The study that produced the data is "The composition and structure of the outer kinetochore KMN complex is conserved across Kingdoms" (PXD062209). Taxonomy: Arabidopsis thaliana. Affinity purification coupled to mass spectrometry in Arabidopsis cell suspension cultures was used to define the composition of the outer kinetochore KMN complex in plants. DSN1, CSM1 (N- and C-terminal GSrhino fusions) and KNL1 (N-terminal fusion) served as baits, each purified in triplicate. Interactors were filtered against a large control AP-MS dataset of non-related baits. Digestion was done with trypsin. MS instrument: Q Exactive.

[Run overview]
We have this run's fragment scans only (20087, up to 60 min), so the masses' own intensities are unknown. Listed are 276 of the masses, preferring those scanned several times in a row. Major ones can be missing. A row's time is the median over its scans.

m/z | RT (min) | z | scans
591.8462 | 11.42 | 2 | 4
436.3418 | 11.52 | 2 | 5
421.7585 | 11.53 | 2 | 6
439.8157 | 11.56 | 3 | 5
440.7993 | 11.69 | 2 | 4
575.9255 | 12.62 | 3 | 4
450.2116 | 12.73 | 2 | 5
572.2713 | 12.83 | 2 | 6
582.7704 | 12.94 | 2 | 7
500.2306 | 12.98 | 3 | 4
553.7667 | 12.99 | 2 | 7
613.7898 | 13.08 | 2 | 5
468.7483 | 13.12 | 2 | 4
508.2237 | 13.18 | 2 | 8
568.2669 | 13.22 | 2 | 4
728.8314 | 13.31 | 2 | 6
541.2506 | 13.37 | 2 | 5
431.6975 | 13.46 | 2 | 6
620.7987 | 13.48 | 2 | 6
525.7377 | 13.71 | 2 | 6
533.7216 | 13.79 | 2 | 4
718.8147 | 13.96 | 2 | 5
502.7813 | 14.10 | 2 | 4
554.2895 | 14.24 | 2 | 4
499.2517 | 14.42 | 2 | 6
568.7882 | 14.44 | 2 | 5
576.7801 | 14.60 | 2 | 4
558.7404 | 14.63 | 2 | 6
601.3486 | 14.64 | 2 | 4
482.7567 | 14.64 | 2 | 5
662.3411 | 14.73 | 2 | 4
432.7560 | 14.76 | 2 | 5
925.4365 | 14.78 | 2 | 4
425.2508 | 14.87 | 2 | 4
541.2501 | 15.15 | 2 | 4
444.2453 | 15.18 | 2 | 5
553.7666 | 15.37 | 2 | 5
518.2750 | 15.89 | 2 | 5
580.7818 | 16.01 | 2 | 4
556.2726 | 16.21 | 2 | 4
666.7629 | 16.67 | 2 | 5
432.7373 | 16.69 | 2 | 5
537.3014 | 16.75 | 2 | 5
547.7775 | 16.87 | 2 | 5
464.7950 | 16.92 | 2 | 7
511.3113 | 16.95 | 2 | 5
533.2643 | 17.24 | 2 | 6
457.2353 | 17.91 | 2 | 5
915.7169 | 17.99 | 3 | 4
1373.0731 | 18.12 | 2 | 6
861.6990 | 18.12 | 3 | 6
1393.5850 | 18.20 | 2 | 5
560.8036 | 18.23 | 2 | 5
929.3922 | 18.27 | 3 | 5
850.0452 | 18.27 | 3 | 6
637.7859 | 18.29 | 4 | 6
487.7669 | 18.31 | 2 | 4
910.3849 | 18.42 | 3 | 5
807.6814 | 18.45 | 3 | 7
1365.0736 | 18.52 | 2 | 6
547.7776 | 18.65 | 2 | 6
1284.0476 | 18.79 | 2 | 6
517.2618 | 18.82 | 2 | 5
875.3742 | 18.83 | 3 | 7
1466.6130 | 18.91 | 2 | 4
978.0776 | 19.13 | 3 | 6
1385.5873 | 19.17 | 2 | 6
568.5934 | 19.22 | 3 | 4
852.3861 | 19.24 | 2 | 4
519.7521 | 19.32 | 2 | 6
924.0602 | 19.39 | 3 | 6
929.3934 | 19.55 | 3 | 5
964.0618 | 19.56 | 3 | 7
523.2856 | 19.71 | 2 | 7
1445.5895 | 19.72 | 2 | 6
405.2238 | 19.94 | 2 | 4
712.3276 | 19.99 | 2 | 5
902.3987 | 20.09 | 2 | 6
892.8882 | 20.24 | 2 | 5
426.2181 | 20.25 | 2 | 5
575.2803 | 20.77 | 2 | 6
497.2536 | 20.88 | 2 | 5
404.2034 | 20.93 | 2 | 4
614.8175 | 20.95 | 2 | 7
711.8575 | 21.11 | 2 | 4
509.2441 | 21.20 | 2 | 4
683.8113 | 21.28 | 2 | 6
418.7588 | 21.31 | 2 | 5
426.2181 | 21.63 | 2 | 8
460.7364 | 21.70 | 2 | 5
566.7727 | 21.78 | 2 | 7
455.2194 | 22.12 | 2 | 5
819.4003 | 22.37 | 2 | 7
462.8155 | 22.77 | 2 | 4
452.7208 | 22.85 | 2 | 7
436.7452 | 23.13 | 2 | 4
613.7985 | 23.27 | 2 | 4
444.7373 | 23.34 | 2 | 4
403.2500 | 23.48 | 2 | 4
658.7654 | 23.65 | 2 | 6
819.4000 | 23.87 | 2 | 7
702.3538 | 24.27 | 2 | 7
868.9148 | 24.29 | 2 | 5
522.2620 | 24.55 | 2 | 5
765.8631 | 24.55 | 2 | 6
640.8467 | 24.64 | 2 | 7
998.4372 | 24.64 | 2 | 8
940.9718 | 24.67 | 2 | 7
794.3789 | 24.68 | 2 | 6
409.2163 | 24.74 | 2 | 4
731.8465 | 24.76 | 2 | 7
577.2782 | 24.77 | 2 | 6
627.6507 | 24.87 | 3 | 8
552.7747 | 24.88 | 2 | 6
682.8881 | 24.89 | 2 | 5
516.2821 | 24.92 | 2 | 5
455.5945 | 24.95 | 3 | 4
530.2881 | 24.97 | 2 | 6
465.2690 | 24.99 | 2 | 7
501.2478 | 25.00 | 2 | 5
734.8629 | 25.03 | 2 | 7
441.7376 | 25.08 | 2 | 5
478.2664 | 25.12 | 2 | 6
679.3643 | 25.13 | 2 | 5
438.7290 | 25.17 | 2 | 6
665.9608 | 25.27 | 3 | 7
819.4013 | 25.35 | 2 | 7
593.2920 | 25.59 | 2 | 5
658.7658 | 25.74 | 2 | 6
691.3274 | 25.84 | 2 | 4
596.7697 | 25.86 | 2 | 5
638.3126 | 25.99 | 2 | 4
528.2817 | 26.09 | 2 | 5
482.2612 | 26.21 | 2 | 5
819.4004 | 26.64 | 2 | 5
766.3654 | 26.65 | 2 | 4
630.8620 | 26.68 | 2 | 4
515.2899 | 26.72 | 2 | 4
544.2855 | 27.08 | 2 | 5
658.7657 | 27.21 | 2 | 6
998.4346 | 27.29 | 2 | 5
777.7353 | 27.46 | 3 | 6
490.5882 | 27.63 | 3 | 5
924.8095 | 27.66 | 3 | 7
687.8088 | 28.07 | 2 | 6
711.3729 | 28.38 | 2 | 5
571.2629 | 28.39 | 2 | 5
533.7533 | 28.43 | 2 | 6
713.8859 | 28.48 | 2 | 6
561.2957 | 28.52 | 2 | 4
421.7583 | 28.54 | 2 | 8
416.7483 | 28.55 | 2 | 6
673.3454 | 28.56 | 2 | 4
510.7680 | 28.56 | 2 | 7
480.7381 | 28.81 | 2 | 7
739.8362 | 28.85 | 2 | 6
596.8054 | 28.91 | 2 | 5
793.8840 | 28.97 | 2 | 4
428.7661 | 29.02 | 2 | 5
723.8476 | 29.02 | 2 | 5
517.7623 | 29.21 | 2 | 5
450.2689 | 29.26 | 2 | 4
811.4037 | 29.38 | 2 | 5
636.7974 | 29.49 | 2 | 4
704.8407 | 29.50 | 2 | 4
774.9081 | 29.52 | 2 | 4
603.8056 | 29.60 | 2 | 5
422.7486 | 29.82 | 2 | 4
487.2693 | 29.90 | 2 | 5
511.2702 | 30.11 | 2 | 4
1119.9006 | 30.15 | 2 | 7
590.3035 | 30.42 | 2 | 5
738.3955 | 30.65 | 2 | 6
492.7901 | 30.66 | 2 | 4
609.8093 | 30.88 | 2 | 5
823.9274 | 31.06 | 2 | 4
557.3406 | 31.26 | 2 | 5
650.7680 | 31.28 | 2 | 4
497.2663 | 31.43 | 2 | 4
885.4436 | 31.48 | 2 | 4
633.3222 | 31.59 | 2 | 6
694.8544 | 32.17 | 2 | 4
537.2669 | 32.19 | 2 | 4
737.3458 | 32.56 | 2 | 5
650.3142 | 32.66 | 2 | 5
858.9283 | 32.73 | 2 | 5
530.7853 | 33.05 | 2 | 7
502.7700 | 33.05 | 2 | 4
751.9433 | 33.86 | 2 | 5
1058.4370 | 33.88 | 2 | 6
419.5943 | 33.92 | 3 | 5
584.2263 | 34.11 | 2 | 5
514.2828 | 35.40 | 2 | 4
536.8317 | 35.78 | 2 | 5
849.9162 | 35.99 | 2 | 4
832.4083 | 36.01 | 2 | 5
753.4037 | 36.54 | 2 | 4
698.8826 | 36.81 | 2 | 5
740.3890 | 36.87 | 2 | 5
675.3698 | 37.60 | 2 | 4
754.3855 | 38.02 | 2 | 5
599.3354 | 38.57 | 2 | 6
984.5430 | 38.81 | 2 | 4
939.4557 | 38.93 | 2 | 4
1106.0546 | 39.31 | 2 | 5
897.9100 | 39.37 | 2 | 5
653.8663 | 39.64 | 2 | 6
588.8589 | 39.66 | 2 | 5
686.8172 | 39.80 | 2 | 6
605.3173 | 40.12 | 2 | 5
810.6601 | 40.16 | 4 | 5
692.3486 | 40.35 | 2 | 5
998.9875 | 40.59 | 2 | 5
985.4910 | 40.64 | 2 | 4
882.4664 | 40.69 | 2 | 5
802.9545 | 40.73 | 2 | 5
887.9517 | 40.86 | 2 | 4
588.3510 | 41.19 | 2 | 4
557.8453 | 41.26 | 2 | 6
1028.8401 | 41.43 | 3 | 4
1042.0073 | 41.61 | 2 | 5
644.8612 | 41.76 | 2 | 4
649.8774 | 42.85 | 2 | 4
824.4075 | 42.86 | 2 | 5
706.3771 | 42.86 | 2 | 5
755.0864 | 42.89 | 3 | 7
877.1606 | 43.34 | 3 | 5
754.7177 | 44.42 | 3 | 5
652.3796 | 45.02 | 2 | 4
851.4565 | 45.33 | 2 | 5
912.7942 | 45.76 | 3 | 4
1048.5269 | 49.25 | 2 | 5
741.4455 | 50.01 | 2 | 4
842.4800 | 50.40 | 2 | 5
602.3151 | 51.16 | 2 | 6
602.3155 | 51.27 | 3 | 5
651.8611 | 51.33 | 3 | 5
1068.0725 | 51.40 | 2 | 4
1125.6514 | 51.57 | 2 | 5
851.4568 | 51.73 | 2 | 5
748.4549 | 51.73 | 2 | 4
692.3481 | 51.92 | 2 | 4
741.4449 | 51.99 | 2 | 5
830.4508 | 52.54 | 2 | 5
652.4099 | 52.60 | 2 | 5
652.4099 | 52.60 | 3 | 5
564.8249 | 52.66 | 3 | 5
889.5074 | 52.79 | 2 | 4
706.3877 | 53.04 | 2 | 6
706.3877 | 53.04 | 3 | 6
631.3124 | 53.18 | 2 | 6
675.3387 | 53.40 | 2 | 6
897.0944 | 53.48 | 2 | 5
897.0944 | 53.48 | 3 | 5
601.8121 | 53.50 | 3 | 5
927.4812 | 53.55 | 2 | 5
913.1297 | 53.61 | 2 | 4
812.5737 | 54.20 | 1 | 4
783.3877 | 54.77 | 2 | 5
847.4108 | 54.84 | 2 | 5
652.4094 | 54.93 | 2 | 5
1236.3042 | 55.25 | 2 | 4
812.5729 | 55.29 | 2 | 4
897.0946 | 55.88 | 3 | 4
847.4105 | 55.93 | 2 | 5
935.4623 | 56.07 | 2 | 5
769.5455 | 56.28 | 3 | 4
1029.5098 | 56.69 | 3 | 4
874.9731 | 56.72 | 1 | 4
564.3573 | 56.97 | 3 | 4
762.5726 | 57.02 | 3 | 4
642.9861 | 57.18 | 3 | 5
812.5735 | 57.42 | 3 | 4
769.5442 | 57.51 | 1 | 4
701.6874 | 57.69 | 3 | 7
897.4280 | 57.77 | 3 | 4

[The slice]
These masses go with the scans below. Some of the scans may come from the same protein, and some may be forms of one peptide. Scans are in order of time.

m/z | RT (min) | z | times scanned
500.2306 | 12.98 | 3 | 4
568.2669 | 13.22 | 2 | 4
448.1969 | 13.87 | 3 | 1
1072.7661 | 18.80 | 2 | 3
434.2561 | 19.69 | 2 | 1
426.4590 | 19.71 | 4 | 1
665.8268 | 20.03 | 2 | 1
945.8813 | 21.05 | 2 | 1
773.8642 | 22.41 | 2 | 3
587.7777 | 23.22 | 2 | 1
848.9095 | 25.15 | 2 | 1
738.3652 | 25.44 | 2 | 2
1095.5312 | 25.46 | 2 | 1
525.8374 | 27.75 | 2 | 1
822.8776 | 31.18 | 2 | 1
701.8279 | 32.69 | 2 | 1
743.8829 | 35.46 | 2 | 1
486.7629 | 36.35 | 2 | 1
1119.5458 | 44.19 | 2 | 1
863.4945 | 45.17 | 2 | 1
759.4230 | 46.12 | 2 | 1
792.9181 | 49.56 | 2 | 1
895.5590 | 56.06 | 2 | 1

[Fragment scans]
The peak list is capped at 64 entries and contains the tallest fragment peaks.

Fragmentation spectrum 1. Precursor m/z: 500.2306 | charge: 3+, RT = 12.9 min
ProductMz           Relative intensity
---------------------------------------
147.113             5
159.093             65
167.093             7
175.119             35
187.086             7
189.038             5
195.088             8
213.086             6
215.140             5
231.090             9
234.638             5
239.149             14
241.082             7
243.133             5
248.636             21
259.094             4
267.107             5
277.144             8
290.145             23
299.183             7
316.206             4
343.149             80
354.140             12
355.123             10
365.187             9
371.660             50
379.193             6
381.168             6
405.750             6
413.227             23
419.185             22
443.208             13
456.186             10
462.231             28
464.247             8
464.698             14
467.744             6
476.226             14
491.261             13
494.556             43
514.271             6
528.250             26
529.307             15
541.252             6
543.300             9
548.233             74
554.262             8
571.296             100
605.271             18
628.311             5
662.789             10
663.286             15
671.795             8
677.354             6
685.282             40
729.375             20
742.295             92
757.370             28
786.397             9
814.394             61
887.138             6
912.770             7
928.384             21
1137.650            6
Assigned peaks:
* 175.12 = y1
* 290.15 = y2
* 419.19 = y3
* 548.23 = y4
* 685.28 = y5
* 343.15 = y5(2+)
* 371.66 = y6(2+)
* 928.38 = y7
* 464.70 = y7(2+)
* 671.80 = y12(2+)
* 299.18 = b3
* 413.23 = b4
* 514.27 = b5
* 571.30 = b6
* 757.37 = b7
* 379.19 = b7(2+)
* 814.39 = b8
* 476.23 = b9(2+)
* 605.27 = b11(2+)
* 662.79 = b12(2+)
* 456.19 = y7-17(2+)
* 663.29 = y12-17(2+)
* 248.64 = b5-18(2+)
* 554.26 = b6-17
* 277.14 = b6-18(2+)
* 543.30 = a6
* 729.38 = a7
* 786.40 = a8
* 494.56 = p-17(3+)
* 167.09 = int GH-28
* 195.09 = int GH
* 241.08 = int EE-18
* 259.09 = int EE
* 267.11 = int HE
* 381.17 = int WGH
* 159.09 = imm. W
Top hit: RAANTGWGHEEDR (confident, 99%)

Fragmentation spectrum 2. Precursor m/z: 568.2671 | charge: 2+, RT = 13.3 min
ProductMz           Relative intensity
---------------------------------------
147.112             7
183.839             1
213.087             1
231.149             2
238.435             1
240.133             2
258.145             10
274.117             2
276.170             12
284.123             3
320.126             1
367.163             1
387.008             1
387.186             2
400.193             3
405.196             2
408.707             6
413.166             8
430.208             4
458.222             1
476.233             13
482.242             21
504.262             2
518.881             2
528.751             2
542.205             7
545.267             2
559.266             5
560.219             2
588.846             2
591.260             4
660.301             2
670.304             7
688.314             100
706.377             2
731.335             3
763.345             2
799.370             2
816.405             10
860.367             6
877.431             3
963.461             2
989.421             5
Assigned peaks:
* 147.11 = y1
* 405.20 = y3
* 476.23 = y4
* 591.26 = y5
* 688.31 = y6
* 816.41 = y7
* 408.71 = y7(2+)
* 963.46 = y8
* 482.24 = y8(2+)
* 320.13 = b3
* 545.27 = b5
* 660.30 = b6
* 731.34 = b7
* 860.37 = b8
* 989.42 = b9
* 258.15 = y2-18
* 387.19 = y3-18
* 458.22 = y4-18
* 670.30 = y6-18
* 799.37 = y7-17
* 400.19 = y7-17(2+)
* 430.21 = b4-18
* 559.27 = p-18(2+)
* 213.09 = int PD
* 276.17 = int FK
* 284.12 = int PDA
* 413.17 = int PDAE
* 542.21 = int PDAEE
Top hit: GDFKPDAEEK (confident, 99%)

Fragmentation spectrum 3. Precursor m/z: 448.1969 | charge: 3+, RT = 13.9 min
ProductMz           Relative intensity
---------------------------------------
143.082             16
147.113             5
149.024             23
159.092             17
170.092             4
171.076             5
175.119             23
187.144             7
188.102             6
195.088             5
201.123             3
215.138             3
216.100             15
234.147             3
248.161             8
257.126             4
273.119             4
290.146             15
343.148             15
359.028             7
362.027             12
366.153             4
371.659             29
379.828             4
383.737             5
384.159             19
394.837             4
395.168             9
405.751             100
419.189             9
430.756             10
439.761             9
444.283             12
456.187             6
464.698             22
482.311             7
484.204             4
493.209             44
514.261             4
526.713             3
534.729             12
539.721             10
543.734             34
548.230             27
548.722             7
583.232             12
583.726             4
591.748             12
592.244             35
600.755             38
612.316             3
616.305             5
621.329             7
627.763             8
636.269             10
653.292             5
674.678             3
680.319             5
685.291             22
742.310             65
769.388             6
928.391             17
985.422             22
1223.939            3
Compared with scan 1, the neutral mass is about 156.10 Da lighter. Shared peaks include scan 1's y2, y3, y4, y5, y5(2+), y6(2+), y7 and y7(2+). Shifted by that mass: that scan's b3 to 143.08 (b2 here), b4 to 257.13 (b3 here).
Assigned peaks:
* 175.12 = y1
* 290.15 = y2
* 419.19 = y3
* 548.23 = y4
* 685.29 = y5
* 343.15 = y5(2+)
* 742.31 = y6
* 371.66 = y6(2+)
* 928.39 = y7
* 464.70 = y7(2+)
* 985.42 = y8
* 493.21 = y8(2+)
* 543.73 = y9(2+)
* 600.76 = y10(2+)
* 636.27 = y11(2+)
* 143.08 = b2
* 257.13 = b3
* 273.12 = y2-17
* 456.19 = y7-17(2+)
* 484.20 = y8-18(2+)
* 534.73 = y9-18(2+)
* 591.75 = y10-18(2+)
* 592.24 = y10-17(2+)
* 627.76 = y11-17(2+)
* 188.10 = int NT-28
* 195.09 = int GH
* 216.10 = int NT
* 159.09 = imm. W
Top hit: AANTGWGHEEDR (confident, 99%)

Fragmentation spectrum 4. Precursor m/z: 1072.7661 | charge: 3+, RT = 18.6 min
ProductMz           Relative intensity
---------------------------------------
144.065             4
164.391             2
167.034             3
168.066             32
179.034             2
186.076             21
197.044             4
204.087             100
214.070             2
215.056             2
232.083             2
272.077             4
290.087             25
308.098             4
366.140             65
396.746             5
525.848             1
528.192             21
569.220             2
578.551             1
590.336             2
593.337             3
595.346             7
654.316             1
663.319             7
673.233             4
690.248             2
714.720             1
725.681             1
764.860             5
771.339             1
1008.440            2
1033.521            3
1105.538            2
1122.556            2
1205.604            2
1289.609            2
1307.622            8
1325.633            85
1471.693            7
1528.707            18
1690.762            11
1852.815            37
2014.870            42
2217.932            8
Assigned peaks: no assignments
Top hit: no confident match

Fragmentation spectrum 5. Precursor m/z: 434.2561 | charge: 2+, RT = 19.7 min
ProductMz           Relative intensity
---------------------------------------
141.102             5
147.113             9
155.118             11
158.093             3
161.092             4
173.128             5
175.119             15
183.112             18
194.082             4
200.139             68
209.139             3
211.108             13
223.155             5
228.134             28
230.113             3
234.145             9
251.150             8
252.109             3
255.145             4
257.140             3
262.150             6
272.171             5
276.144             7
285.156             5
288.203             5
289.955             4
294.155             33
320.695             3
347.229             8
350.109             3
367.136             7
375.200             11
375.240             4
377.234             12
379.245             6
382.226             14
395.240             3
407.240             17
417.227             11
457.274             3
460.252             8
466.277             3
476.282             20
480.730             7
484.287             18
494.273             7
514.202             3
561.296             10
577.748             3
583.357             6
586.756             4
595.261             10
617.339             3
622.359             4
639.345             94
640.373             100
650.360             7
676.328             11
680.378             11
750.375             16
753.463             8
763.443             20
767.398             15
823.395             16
Assigned peaks:
* 147.11 = y1
* 234.15 = y2
* 347.23 = y3
* 484.29 = y4
* 583.36 = y5
* 640.37 = y6
* 320.70 = y6(2+)
* 753.46 = y7
* 377.23 = y7(2+)
* 228.13 = b2
* 285.16 = b3
* 466.28 = y4-18
* 622.36 = y6-18
* 211.11 = b2-17
* 617.34 = b6-17
* 200.14 = a2
* 294.16 = int GVH
* 407.24 = int LGVH
Top hit: NLGVHISK (confident, 99%)

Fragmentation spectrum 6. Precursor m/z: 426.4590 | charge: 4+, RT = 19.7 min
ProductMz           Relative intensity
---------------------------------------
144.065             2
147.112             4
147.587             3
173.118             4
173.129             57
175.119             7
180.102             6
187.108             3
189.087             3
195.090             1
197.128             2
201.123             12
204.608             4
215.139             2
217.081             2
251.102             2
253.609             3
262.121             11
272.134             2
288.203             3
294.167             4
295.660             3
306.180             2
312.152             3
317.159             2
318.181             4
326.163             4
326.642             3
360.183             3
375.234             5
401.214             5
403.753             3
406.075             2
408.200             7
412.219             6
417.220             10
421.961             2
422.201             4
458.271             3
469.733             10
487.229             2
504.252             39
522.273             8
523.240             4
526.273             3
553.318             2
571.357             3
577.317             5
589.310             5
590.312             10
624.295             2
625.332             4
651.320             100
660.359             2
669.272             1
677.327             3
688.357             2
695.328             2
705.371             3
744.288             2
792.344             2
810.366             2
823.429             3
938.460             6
Assigned peaks:
* 147.11 = y1
* 660.36 = y5
* 823.43 = y6
* 412.22 = y6(2+)
* 938.46 = y7
* 469.73 = y7(2+)
* 526.27 = y8(2+)
* 294.17 = b2
* 147.59 = b2(2+)
* 204.61 = b3(2+)
* 523.24 = b4
* 262.12 = b4(2+)
* 326.64 = b5(2+)
* 253.61 = b4-17(2+)
* 421.96 = p-18(4+)
* 422.20 = p-17(4+)
Top hit: RHNDEIDYIREDK (confident, 99%)

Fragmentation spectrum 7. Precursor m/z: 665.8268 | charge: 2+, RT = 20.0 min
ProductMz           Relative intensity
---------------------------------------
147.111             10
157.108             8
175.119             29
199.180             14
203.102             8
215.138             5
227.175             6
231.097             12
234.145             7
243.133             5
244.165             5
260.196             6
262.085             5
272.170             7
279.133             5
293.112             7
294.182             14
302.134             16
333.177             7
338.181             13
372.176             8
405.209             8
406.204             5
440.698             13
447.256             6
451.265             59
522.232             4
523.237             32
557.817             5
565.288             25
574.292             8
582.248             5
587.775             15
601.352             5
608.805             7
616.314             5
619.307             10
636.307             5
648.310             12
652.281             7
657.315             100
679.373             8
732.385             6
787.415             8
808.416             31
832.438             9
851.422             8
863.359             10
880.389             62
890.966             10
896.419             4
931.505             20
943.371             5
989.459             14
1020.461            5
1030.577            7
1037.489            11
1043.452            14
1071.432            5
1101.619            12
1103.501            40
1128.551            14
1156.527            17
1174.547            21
Assigned peaks:
* 175.12 = y1
* 451.27 = y3
* 679.37 = y5
* 808.42 = y6
* 1037.49 = y8
* 1174.55 = y9
* 587.78 = y9(2+)
* 523.24 = b4
* 652.28 = b5
* 880.39 = b7
* 440.70 = b7(2+)
* 1043.45 = b8
* 522.23 = b8(2+)
* 1156.53 = b9
* 157.11 = y1-18
* 1020.46 = y8-17
* 863.36 = b7-17
* 657.32 = p-17(2+)
* 215.14 = int EI-28
* 243.13 = int EI
Top hit: RHNDEIDYIR (confident, 99%)

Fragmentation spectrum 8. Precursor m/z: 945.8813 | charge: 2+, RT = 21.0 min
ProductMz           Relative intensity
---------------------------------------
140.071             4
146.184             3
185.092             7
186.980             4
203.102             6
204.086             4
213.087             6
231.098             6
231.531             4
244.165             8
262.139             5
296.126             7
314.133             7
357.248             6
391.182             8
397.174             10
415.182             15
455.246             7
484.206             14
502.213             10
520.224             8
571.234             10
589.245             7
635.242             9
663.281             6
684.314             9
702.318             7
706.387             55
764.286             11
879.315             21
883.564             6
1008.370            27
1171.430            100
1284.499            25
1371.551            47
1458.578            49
Assigned peaks:
* 262.14 = y2
* 391.18 = y3
* 635.24 = y5
* 764.29 = y6
* 879.32 = y7
* 1008.37 = y8
* 1171.43 = y9
* 1284.50 = y10
* 1458.58 = y12
* 231.10 = b2
* 520.22 = b5
* 1371.55 = b12
* 213.09 = b2-18
* 314.13 = b3-18
* 415.18 = b4-18
* 502.21 = b5-18
* 589.25 = b6-18
* 702.32 = b7-18
* 203.10 = a2
Top hit: ETTTSSIYEDEDEEDK (confident, 99%)

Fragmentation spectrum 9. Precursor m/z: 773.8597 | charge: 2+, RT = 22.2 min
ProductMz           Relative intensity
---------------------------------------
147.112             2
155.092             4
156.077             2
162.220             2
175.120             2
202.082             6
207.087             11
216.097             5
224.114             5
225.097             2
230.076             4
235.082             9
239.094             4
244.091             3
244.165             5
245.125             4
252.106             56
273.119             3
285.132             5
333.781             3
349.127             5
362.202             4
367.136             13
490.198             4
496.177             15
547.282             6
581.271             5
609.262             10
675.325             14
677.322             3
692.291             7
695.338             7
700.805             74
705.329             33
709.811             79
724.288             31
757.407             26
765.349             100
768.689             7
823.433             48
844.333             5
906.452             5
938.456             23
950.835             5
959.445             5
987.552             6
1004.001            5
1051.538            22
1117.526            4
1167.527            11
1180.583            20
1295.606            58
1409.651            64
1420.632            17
Relative to scan 6, the neutral mass is about 156.10 Da lighter. Recurring here: scan 6's y1, y6 and y7. Shifted by that mass: scan 6's b4 to 367.14 (b3 here).
Assigned peaks:
* 147.11 = y1
* 547.28 = y4
* 823.43 = y6
* 938.46 = y7
* 1051.54 = y8
* 1180.58 = y9
* 1295.61 = y10
* 1409.65 = y11
* 705.33 = y11(2+)
* 252.11 = b2
* 367.14 = b3
* 496.18 = b4
* 609.26 = b5
* 724.29 = b6
* 700.81 = b11(2+)
* 235.08 = b2-17
* 349.13 = b3-18
* 692.29 = b11-17(2+)
* 224.11 = a2
* 765.35 = p-17(2+)
* 202.08 = int ND-28
* 230.08 = int ND
Top hit: HNDEIDYIREDK (confident, 99%)

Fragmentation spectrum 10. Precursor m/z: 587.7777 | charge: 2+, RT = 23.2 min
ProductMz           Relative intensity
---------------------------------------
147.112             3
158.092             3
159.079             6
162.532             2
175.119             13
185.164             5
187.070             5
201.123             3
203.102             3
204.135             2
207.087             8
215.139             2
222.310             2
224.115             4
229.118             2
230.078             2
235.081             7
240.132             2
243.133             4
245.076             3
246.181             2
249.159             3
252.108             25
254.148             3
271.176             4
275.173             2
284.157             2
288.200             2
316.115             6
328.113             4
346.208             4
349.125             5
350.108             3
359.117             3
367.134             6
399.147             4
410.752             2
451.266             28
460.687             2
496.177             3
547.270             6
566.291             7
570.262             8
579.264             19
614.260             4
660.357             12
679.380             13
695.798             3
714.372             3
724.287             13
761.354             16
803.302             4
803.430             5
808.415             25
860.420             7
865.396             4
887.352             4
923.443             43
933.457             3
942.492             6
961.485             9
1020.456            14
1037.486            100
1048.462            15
Relative to scan 7, this peptide measures about 156.10 Da lighter. The peaks in common include scan 7's y1, y3, y5, y6 and y8. Moved by the same mass: scan 7's b4 to 367.13 (b3 here), b5 to 496.18 (b4 here), b7 to 724.29 (b6 here), b8 to 887.35 (b7 here).
Assigned peaks:
* 175.12 = y1
* 288.20 = y2
* 451.27 = y3
* 566.29 = y4
* 679.38 = y5
* 808.42 = y6
* 923.44 = y7
* 1037.49 = y8
* 252.11 = b2
* 367.13 = b3
* 496.18 = b4
* 724.29 = b6
* 887.35 = b7
* 158.09 = y1-17
* 271.18 = y2-17
* 1020.46 = y8-17
* 235.08 = b2-17
* 349.13 = b3-18
* 350.11 = b3-17
* 224.12 = a2
* 579.26 = p-17(2+)
* 201.12 = int ID-28
* 215.14 = int EI-28
* 229.12 = int ID
* 230.08 = int ND
* 243.13 = int EI
* 245.08 = int DE
* 359.12 = int NDE
Top hit: HNDEIDYIR (confident, 99%)

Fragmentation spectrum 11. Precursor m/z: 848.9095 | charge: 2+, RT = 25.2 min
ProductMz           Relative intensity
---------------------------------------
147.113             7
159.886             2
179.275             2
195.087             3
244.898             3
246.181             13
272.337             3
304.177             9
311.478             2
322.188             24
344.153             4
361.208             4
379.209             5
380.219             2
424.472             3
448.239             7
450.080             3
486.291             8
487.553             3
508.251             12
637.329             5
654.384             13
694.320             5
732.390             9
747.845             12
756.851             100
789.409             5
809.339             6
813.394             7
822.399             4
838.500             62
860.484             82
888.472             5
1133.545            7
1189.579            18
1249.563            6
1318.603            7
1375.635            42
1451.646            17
Assigned peaks:
* 147.11 = y1
* 246.18 = y2
* 361.21 = y3
* 448.24 = y4
* 789.41 = y7
* 888.47 = y8
* 1189.58 = y11
* 1318.60 = y12
* 1375.64 = y13
* 756.85 = y14(2+)
* 813.39 = y15(2+)
* 322.19 = b3
* 379.21 = b4
* 508.25 = b5
* 694.32 = b7
* 809.34 = b8
* 1249.56 = b12
* 1451.65 = b14
* 747.85 = y14-18(2+)
* 304.18 = b3-18
* 195.09 = int HG
Top hit: ALHGEGEDVNNLSDVK (confident, 99%)

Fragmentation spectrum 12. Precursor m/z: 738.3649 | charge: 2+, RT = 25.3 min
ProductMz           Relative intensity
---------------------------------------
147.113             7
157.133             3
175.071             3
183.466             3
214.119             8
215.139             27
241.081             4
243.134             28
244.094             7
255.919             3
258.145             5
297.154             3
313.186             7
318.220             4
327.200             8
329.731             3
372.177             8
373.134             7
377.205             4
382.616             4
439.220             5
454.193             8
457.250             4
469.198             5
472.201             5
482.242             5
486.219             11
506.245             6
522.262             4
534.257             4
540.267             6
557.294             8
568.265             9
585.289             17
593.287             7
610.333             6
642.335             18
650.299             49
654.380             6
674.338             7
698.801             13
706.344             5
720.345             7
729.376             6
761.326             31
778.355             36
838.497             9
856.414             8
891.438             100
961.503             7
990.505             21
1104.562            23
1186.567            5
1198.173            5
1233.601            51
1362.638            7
Assigned peaks:
* 147.11 = y1
* 377.21 = y3
* 506.25 = y4
* 593.29 = y5
* 650.30 = y6
* 778.36 = y7
* 891.44 = y8
* 990.51 = y9
* 1104.56 = y10
* 1233.60 = y11
* 1362.64 = y12
* 243.13 = b2
* 372.18 = b3
* 486.22 = b4
* 585.29 = b5
* 258.15 = y2-18
* 761.33 = y7-17
* 469.20 = b4-17
* 568.27 = b5-17
* 215.14 = a2
* 557.29 = a5
* 214.12 = int NV
* 244.09 = int EN
* 373.13 = int EEN
* 472.20 = int EENV
Top hit: IEENVLQGSETEK (confident, 99%)

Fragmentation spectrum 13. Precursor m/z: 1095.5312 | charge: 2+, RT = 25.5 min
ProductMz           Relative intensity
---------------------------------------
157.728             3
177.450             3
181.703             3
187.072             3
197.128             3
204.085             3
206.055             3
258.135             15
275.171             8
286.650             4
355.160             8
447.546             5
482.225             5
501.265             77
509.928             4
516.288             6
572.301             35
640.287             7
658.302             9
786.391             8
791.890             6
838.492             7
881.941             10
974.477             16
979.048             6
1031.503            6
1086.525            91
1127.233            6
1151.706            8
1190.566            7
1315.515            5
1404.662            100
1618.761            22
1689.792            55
Assigned peaks:
* 275.17 = y2
* 501.27 = y4
* 572.30 = y5
* 1404.66 = y12
* 658.30 = b7
* 786.39 = b8
* 1618.76 = b15
* 1689.79 = b16
* 482.23 = b5-18
* 640.29 = b7-18
* 1086.53 = p-18(2+)
* 187.07 = int GE
* 355.16 = int PEQ
Top hit: ELGEASAKPSEQEYVAPEQK (fairly confident, 90%)

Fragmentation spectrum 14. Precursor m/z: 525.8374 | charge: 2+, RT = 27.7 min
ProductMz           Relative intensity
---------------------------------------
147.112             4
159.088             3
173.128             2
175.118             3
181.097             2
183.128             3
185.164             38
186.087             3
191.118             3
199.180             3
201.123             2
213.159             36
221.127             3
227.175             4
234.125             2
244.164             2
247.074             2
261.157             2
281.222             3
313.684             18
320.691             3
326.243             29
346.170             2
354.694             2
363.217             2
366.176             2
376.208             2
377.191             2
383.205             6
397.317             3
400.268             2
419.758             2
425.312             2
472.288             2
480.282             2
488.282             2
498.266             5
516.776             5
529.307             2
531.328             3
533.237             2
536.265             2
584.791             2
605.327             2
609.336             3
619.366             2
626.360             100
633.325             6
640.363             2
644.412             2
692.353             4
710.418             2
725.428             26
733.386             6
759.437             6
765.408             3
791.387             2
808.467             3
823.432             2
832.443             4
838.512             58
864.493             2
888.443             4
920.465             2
Assigned peaks:
* 147.11 = y1
* 244.16 = y2
* 400.27 = y3
* 529.31 = y4
* 626.36 = y5
* 313.68 = y5(2+)
* 725.43 = y6
* 363.22 = y6(2+)
* 838.51 = y7
* 419.76 = y7(2+)
* 213.16 = b2
* 326.24 = b3
* 425.31 = b4
* 609.34 = y5-17
* 185.16 = a2
* 397.32 = a4
* 199.18 = int IL-28
* 227.18 = int IL
* 383.21 = int PER
Top hit: VILVPERPK (confident, 99%)

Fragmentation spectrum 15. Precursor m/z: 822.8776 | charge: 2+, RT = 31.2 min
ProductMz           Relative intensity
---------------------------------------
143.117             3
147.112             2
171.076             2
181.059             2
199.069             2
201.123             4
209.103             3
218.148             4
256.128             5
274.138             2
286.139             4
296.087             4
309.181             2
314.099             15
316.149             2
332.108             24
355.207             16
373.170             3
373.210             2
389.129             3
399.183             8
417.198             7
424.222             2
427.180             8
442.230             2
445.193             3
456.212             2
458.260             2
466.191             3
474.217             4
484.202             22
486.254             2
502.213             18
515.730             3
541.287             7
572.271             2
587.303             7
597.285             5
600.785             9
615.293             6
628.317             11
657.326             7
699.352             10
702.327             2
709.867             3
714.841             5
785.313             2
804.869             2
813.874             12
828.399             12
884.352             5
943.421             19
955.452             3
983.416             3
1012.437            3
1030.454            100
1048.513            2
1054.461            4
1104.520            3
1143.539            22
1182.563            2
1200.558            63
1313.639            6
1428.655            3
Assigned peaks:
* 147.11 = y1
* 218.15 = y2
* 355.21 = y3
* 541.29 = y4
* 628.32 = y5
* 699.35 = y6
* 828.40 = y7
* 943.42 = y8
* 1030.45 = y9
* 515.73 = y9(2+)
* 1143.54 = y10
* 572.27 = y10(2+)
* 1200.56 = y11
* 600.79 = y11(2+)
* 1313.64 = y12
* 657.33 = y12(2+)
* 1428.66 = y13
* 714.84 = y13(2+)
* 332.11 = b3
* 445.19 = b4
* 502.21 = b5
* 615.29 = b6
* 702.33 = b7
* 201.12 = y2-17
* 1012.44 = y9-18
* 1182.56 = y11-18
* 199.07 = b2-18
* 314.10 = b3-18
* 427.18 = b4-18
* 484.20 = b5-18
* 597.29 = b6-18
* 417.20 = a4
* 474.22 = a5
* 587.30 = a6
* 813.87 = p-18(2+)
* 209.10 = int HA
* 286.14 = int DLG
* 316.15 = int SDL
* 373.17 = int SDLG
Top hit: ESDLGISDEASWHAK (confident, 99%)

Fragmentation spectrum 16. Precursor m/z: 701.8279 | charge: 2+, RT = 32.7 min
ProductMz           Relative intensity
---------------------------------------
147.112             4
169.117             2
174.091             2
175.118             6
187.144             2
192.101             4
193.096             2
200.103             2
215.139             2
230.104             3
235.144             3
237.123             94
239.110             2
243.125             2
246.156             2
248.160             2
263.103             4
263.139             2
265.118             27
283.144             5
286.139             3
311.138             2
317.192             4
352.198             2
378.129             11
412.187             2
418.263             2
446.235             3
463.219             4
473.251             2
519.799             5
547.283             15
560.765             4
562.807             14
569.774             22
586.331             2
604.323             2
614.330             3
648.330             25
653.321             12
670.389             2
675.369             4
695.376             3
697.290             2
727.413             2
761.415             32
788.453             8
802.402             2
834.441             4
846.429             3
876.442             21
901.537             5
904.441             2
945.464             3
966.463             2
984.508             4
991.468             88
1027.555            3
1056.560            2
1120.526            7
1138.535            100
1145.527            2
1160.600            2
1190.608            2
Assigned peaks: no assignments
Top hit: no reliable match

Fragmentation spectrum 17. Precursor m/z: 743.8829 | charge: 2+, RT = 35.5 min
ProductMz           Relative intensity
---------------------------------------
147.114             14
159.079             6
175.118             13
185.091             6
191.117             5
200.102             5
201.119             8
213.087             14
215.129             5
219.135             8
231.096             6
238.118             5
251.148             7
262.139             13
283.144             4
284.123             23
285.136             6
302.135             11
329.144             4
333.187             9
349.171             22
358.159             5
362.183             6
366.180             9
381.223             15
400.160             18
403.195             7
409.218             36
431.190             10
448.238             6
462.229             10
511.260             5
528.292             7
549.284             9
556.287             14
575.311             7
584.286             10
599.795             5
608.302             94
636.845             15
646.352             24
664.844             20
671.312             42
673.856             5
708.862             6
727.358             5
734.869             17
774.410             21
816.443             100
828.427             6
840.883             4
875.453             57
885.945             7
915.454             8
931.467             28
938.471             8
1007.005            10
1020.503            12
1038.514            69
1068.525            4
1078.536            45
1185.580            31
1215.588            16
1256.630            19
Assigned peaks:
* 147.11 = y1
* 262.14 = y2
* 349.17 = y3
* 448.24 = y4
* 549.28 = y5
* 816.44 = y8
* 931.47 = y9
* 1078.54 = y10
* 1215.59 = y11
* 608.30 = y11(2+)
* 664.84 = y12(2+)
* 409.22 = b4
* 556.29 = b5
* 671.31 = b6
* 938.47 = b9
* 511.26 = b10-18(2+)
* 381.22 = a4
* 528.29 = a5
* 734.87 = p-18(2+)
* 185.09 = int DP-28
* 213.09 = int DP
* 251.15 = int IH
* 285.14 = int HF
* 400.16 = int HFD
Top hit: SAIHFDPGLTVSDK (confident, 99%)
Likely co-fragmented peptide: ETAFYTQALEGTR (2+, m/z 743.86): y1 175.12, b2 231.10, b3 302.14, y3 333.19, y4 462.23, y5 575.31, y6 646.35, y7 774.41, y8 875.45, y9 1038.51, y10 1185.58, y11 1256.63

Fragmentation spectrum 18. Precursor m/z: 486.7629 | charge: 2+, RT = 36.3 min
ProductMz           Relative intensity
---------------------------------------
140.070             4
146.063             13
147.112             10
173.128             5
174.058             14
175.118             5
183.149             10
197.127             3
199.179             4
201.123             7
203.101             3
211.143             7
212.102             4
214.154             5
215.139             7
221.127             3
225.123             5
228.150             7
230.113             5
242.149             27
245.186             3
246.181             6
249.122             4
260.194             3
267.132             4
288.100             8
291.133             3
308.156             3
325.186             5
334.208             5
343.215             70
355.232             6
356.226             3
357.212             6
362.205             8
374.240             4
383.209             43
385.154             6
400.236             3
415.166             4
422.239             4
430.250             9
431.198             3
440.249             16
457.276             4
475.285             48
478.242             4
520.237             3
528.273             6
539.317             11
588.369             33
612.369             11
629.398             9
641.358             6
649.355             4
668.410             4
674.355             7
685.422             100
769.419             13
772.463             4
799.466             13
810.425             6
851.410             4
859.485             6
Assigned peaks:
* 147.11 = y1
* 246.18 = y2
* 374.24 = y3
* 475.29 = y4
* 588.37 = y5
* 685.42 = y6
* 343.22 = y6(2+)
* 799.47 = y7
* 400.24 = y7(2+)
* 174.06 = b1
* 288.10 = b2
* 385.15 = b3
* 356.23 = y3-18
* 357.21 = y3-17
* 457.28 = y4-18
* 334.21 = y6-18(2+)
* 146.06 = a1
* 183.15 = int PL-28
* 197.13 = int LT-18
* 211.14 = int PL
* 212.10 = int NP
* 215.14 = int LT
* 230.11 = int TQ
* 325.19 = int NPL
* 440.25 = int PLTQ
* 539.32 = int PLTQV
Top hit: [+42.0106]-MNPLTQVK (confident, 99%)

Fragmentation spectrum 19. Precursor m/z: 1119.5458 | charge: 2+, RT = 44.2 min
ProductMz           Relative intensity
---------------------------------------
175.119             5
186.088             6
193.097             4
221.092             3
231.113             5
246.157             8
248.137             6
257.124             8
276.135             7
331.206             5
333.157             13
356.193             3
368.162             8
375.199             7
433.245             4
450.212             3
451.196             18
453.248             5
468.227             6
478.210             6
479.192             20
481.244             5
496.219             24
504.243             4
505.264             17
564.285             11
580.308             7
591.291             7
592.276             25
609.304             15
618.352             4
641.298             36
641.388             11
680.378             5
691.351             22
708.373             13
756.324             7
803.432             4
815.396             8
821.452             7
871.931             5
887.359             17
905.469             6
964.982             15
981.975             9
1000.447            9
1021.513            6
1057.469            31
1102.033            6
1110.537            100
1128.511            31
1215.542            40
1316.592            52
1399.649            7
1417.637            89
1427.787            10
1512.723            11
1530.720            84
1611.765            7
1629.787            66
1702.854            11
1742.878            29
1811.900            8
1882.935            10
Assigned peaks:
* 175.12 = y1
* 246.16 = y2
* 375.20 = y3
* 504.24 = y4
* 641.30 = y5
* 756.32 = y6
* 887.36 = y7
* 1000.45 = y8
* 1057.47 = y9
* 1128.51 = y10
* 1215.54 = y11
* 1316.59 = y12
* 1417.64 = y13
* 1530.72 = y14
* 1629.79 = y15
* 815.40 = y15(2+)
* 1742.88 = y16
* 871.93 = y16(2+)
* 981.98 = y18(2+)
* 276.14 = b2
* 333.16 = b3
* 496.22 = b4
* 609.30 = b5
* 708.37 = b6
* 821.45 = b7
* 1512.72 = y14-18
* 1611.77 = y15-18
* 478.21 = b4-18
* 479.19 = b4-17
* 591.29 = b5-18
* 592.28 = b5-17
* 691.35 = b6-17
* 803.43 = b7-18
* 905.47 = b8-17
* 248.14 = a2
* 468.23 = a4
* 680.38 = a6
* 1110.54 = p-18(2+)
* 193.10 = int GY-28
* 221.09 = int GY
* 368.16 = int FGY
* 433.25 = int GYIV
* 481.24 = int FGYI
Top hit: QFGYIVLTTSAGIMDHEEAR (confident, 99%)

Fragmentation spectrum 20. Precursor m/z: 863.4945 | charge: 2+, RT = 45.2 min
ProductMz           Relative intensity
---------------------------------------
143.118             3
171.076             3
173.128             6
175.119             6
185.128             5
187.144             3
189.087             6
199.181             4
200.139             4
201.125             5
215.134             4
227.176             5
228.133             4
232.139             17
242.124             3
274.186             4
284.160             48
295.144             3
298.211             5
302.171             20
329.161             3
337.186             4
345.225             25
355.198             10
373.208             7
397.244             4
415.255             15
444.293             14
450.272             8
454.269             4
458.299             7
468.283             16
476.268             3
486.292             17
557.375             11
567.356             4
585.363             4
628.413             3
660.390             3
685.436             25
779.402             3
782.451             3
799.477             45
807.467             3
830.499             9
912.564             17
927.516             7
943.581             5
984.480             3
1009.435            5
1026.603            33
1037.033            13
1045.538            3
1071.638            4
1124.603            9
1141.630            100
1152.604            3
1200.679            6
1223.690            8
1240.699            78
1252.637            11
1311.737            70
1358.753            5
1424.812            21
Assigned peaks:
* 175.12 = y1
* 232.14 = y2
* 345.23 = y3
* 444.29 = y4
* 557.38 = y5
* 628.41 = y6
* 685.44 = y7
* 799.48 = y8
* 912.56 = y9
* 1026.60 = y10
* 1141.63 = y11
* 1240.70 = y12
* 1311.74 = y13
* 1424.81 = y14
* 189.09 = b2
* 302.17 = b3
* 415.26 = b4
* 486.29 = b5
* 585.36 = b6
* 927.52 = b9
* 782.45 = y8-17
* 1124.60 = y11-17
* 171.08 = b2-18
* 284.16 = b3-18
* 397.24 = b4-18
* 468.28 = b5-18
* 458.30 = a5
* 185.13 = int LA
* 199.18 = int IL-28
* 200.14 = int NL-28
* 227.18 = int IL
* 228.13 = int NL
* 298.21 = int ILA
Top hit: STILAVDNLNGALVLGR (confident, 99%)

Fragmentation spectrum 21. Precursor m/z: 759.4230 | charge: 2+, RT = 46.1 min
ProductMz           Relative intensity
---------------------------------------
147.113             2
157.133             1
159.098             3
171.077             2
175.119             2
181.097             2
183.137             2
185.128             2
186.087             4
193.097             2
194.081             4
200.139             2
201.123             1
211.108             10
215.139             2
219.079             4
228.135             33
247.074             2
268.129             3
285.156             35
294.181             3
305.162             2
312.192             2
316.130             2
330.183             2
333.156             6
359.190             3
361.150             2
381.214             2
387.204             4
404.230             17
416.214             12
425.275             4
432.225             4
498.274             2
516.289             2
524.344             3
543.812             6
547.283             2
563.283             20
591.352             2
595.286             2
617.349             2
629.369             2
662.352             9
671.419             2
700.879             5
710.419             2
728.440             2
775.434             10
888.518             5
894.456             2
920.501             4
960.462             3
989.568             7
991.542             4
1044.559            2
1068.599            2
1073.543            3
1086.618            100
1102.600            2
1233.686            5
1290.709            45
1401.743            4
Assigned peaks:
* 147.11 = y1
* 359.19 = y3
* 416.21 = y4
* 563.28 = y5
* 662.35 = y6
* 775.43 = y7
* 888.52 = y8
* 989.57 = y9
* 1086.62 = y10
* 543.81 = y10(2+)
* 1233.69 = y11
* 617.35 = y11(2+)
* 1290.71 = y12
* 228.14 = b2
* 285.16 = b3
* 432.23 = b4
* 1068.60 = y10-18
* 1401.74 = y13-17
* 700.88 = y13-18(2+)
* 211.11 = b2-17
* 268.13 = b3-17
* 200.14 = a2
* 404.23 = a4
* 186.09 = int QG
* 215.14 = int TI
* 294.18 = int PTI-18
* 312.19 = int PTI
* 333.16 = int QGF
* 425.28 = int PTIL
* 524.34 = int PTILV
Top hit: VQGFPTILVFGPDK (confident, 99%)

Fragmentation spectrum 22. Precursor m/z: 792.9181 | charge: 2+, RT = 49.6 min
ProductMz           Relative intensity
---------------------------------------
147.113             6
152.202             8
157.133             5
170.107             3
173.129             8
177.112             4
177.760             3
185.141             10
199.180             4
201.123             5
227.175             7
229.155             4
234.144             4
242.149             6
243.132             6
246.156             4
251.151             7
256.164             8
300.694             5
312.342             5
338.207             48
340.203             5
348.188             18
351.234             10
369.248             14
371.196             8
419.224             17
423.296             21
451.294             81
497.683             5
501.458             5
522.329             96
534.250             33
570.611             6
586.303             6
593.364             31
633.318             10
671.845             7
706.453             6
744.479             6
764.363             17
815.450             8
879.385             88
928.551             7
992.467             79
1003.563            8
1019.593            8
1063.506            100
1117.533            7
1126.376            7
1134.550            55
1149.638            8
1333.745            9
Assigned peaks:
* 147.11 = y1
* 234.14 = y2
* 348.19 = y3
* 419.22 = y4
* 534.25 = y5
* 633.32 = y6
* 764.36 = y7
* 879.39 = y8
* 992.47 = y9
* 1063.51 = y10
* 1134.55 = y11
* 338.21 = b3
* 451.29 = b4
* 522.33 = b5
* 593.36 = b6
* 706.45 = b7
* 1117.53 = y11-17
* 671.85 = y13-18(2+)
* 423.30 = a4
* 199.18 = int LL-28
* 227.18 = int LL
* 256.16 = int LAA
* 369.25 = int LLAA
Top hit: [-17.0265]-QLLLAAIDMVDANSK (confident, 99%)

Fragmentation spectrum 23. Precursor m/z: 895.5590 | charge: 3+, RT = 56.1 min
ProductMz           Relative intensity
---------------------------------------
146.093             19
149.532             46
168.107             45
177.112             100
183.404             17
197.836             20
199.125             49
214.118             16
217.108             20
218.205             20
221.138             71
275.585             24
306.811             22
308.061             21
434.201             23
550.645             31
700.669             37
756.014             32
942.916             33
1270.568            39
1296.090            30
Assigned peaks: no assignments
Top hit: none found

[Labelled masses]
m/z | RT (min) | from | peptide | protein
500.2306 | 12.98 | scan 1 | RAANTGWGHEEDR | hypothetical protein (A0A7G2EVA7)
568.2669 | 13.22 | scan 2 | GDFKPDAEEK | hypothetical protein (A0A7G2EVA7)
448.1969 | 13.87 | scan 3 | AANTGWGHEEDR | hypothetical protein (A0A7G2EVA7)
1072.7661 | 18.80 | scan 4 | unknown | -
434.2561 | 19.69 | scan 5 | NLGVHISK | AGD3 (or a close relative)
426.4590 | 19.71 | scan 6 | RHNDEIDYIREDK | hypothetical protein (A0A7G2EVA7)
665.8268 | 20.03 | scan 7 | RHNDEIDYIR | hypothetical protein (A0A7G2EVA7)
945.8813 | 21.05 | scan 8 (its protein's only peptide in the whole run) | ETTTSSIYEDEDEEDK | ILP1 (rests on one peptide)
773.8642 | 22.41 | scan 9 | HNDEIDYIREDK | hypothetical protein (A0A7G2EVA7)
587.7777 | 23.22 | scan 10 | HNDEIDYIR | hypothetical protein (A0A7G2EVA7)
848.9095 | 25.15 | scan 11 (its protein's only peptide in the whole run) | ALHGEGEDVNNLSDVK | VPS9A (rests on one peptide)
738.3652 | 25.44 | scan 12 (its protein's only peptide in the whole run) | IEENVLQGSETEK | SE (rests on one peptide)
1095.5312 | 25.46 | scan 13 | ELGEASAKPSEQEYVAPEQK | hypothetical protein (A0A7G2F6T4)
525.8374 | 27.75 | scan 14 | VILVPERPK | AGD3
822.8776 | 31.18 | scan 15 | ESDLGISDEASWHAK | hypothetical protein (A0A7G2EVA7)
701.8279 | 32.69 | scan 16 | unknown | -
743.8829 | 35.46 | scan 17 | SAIHFDPGLTVSDK | AGD3
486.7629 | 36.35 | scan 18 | [+42.0106]-MNPLTQVK | hypothetical protein (A0A7G2EVA7)
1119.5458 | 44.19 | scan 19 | QFGYIVLTTSAGIMDHEEAR | RPS15AA (or a close relative)
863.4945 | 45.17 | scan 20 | STILAVDNLNGALVLGR | hypothetical protein (A0A7G2EVA7)
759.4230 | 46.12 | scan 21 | VQGFPTILVFGPDK | PDIL2-3
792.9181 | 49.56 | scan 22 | [-17.0265]-QLLLAAIDMVDANSK | NOP2A
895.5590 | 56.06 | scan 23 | unknown | -

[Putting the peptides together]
- Scans 1, 2, 3, 6, 7, 9, 10, 15, 18 and 20: 10 peptides of hypothetical protein (AT9943_LOCUS12938, A0A7G2EVA7). These scans cover residues 1-8, 17-31, 89-105, 158-170, 241-250 and 302-314 of its 350 residues.
- Scans 5, 14 and 17: 3 peptides of ADP-ribosylation factor GTPase-activating protein AGD3 (AGD3, Q5W7F2). These scans cover residues 545-552, 591-604 and 692-700 of its 827 residues. 1 of the peptides could also come from a close relative.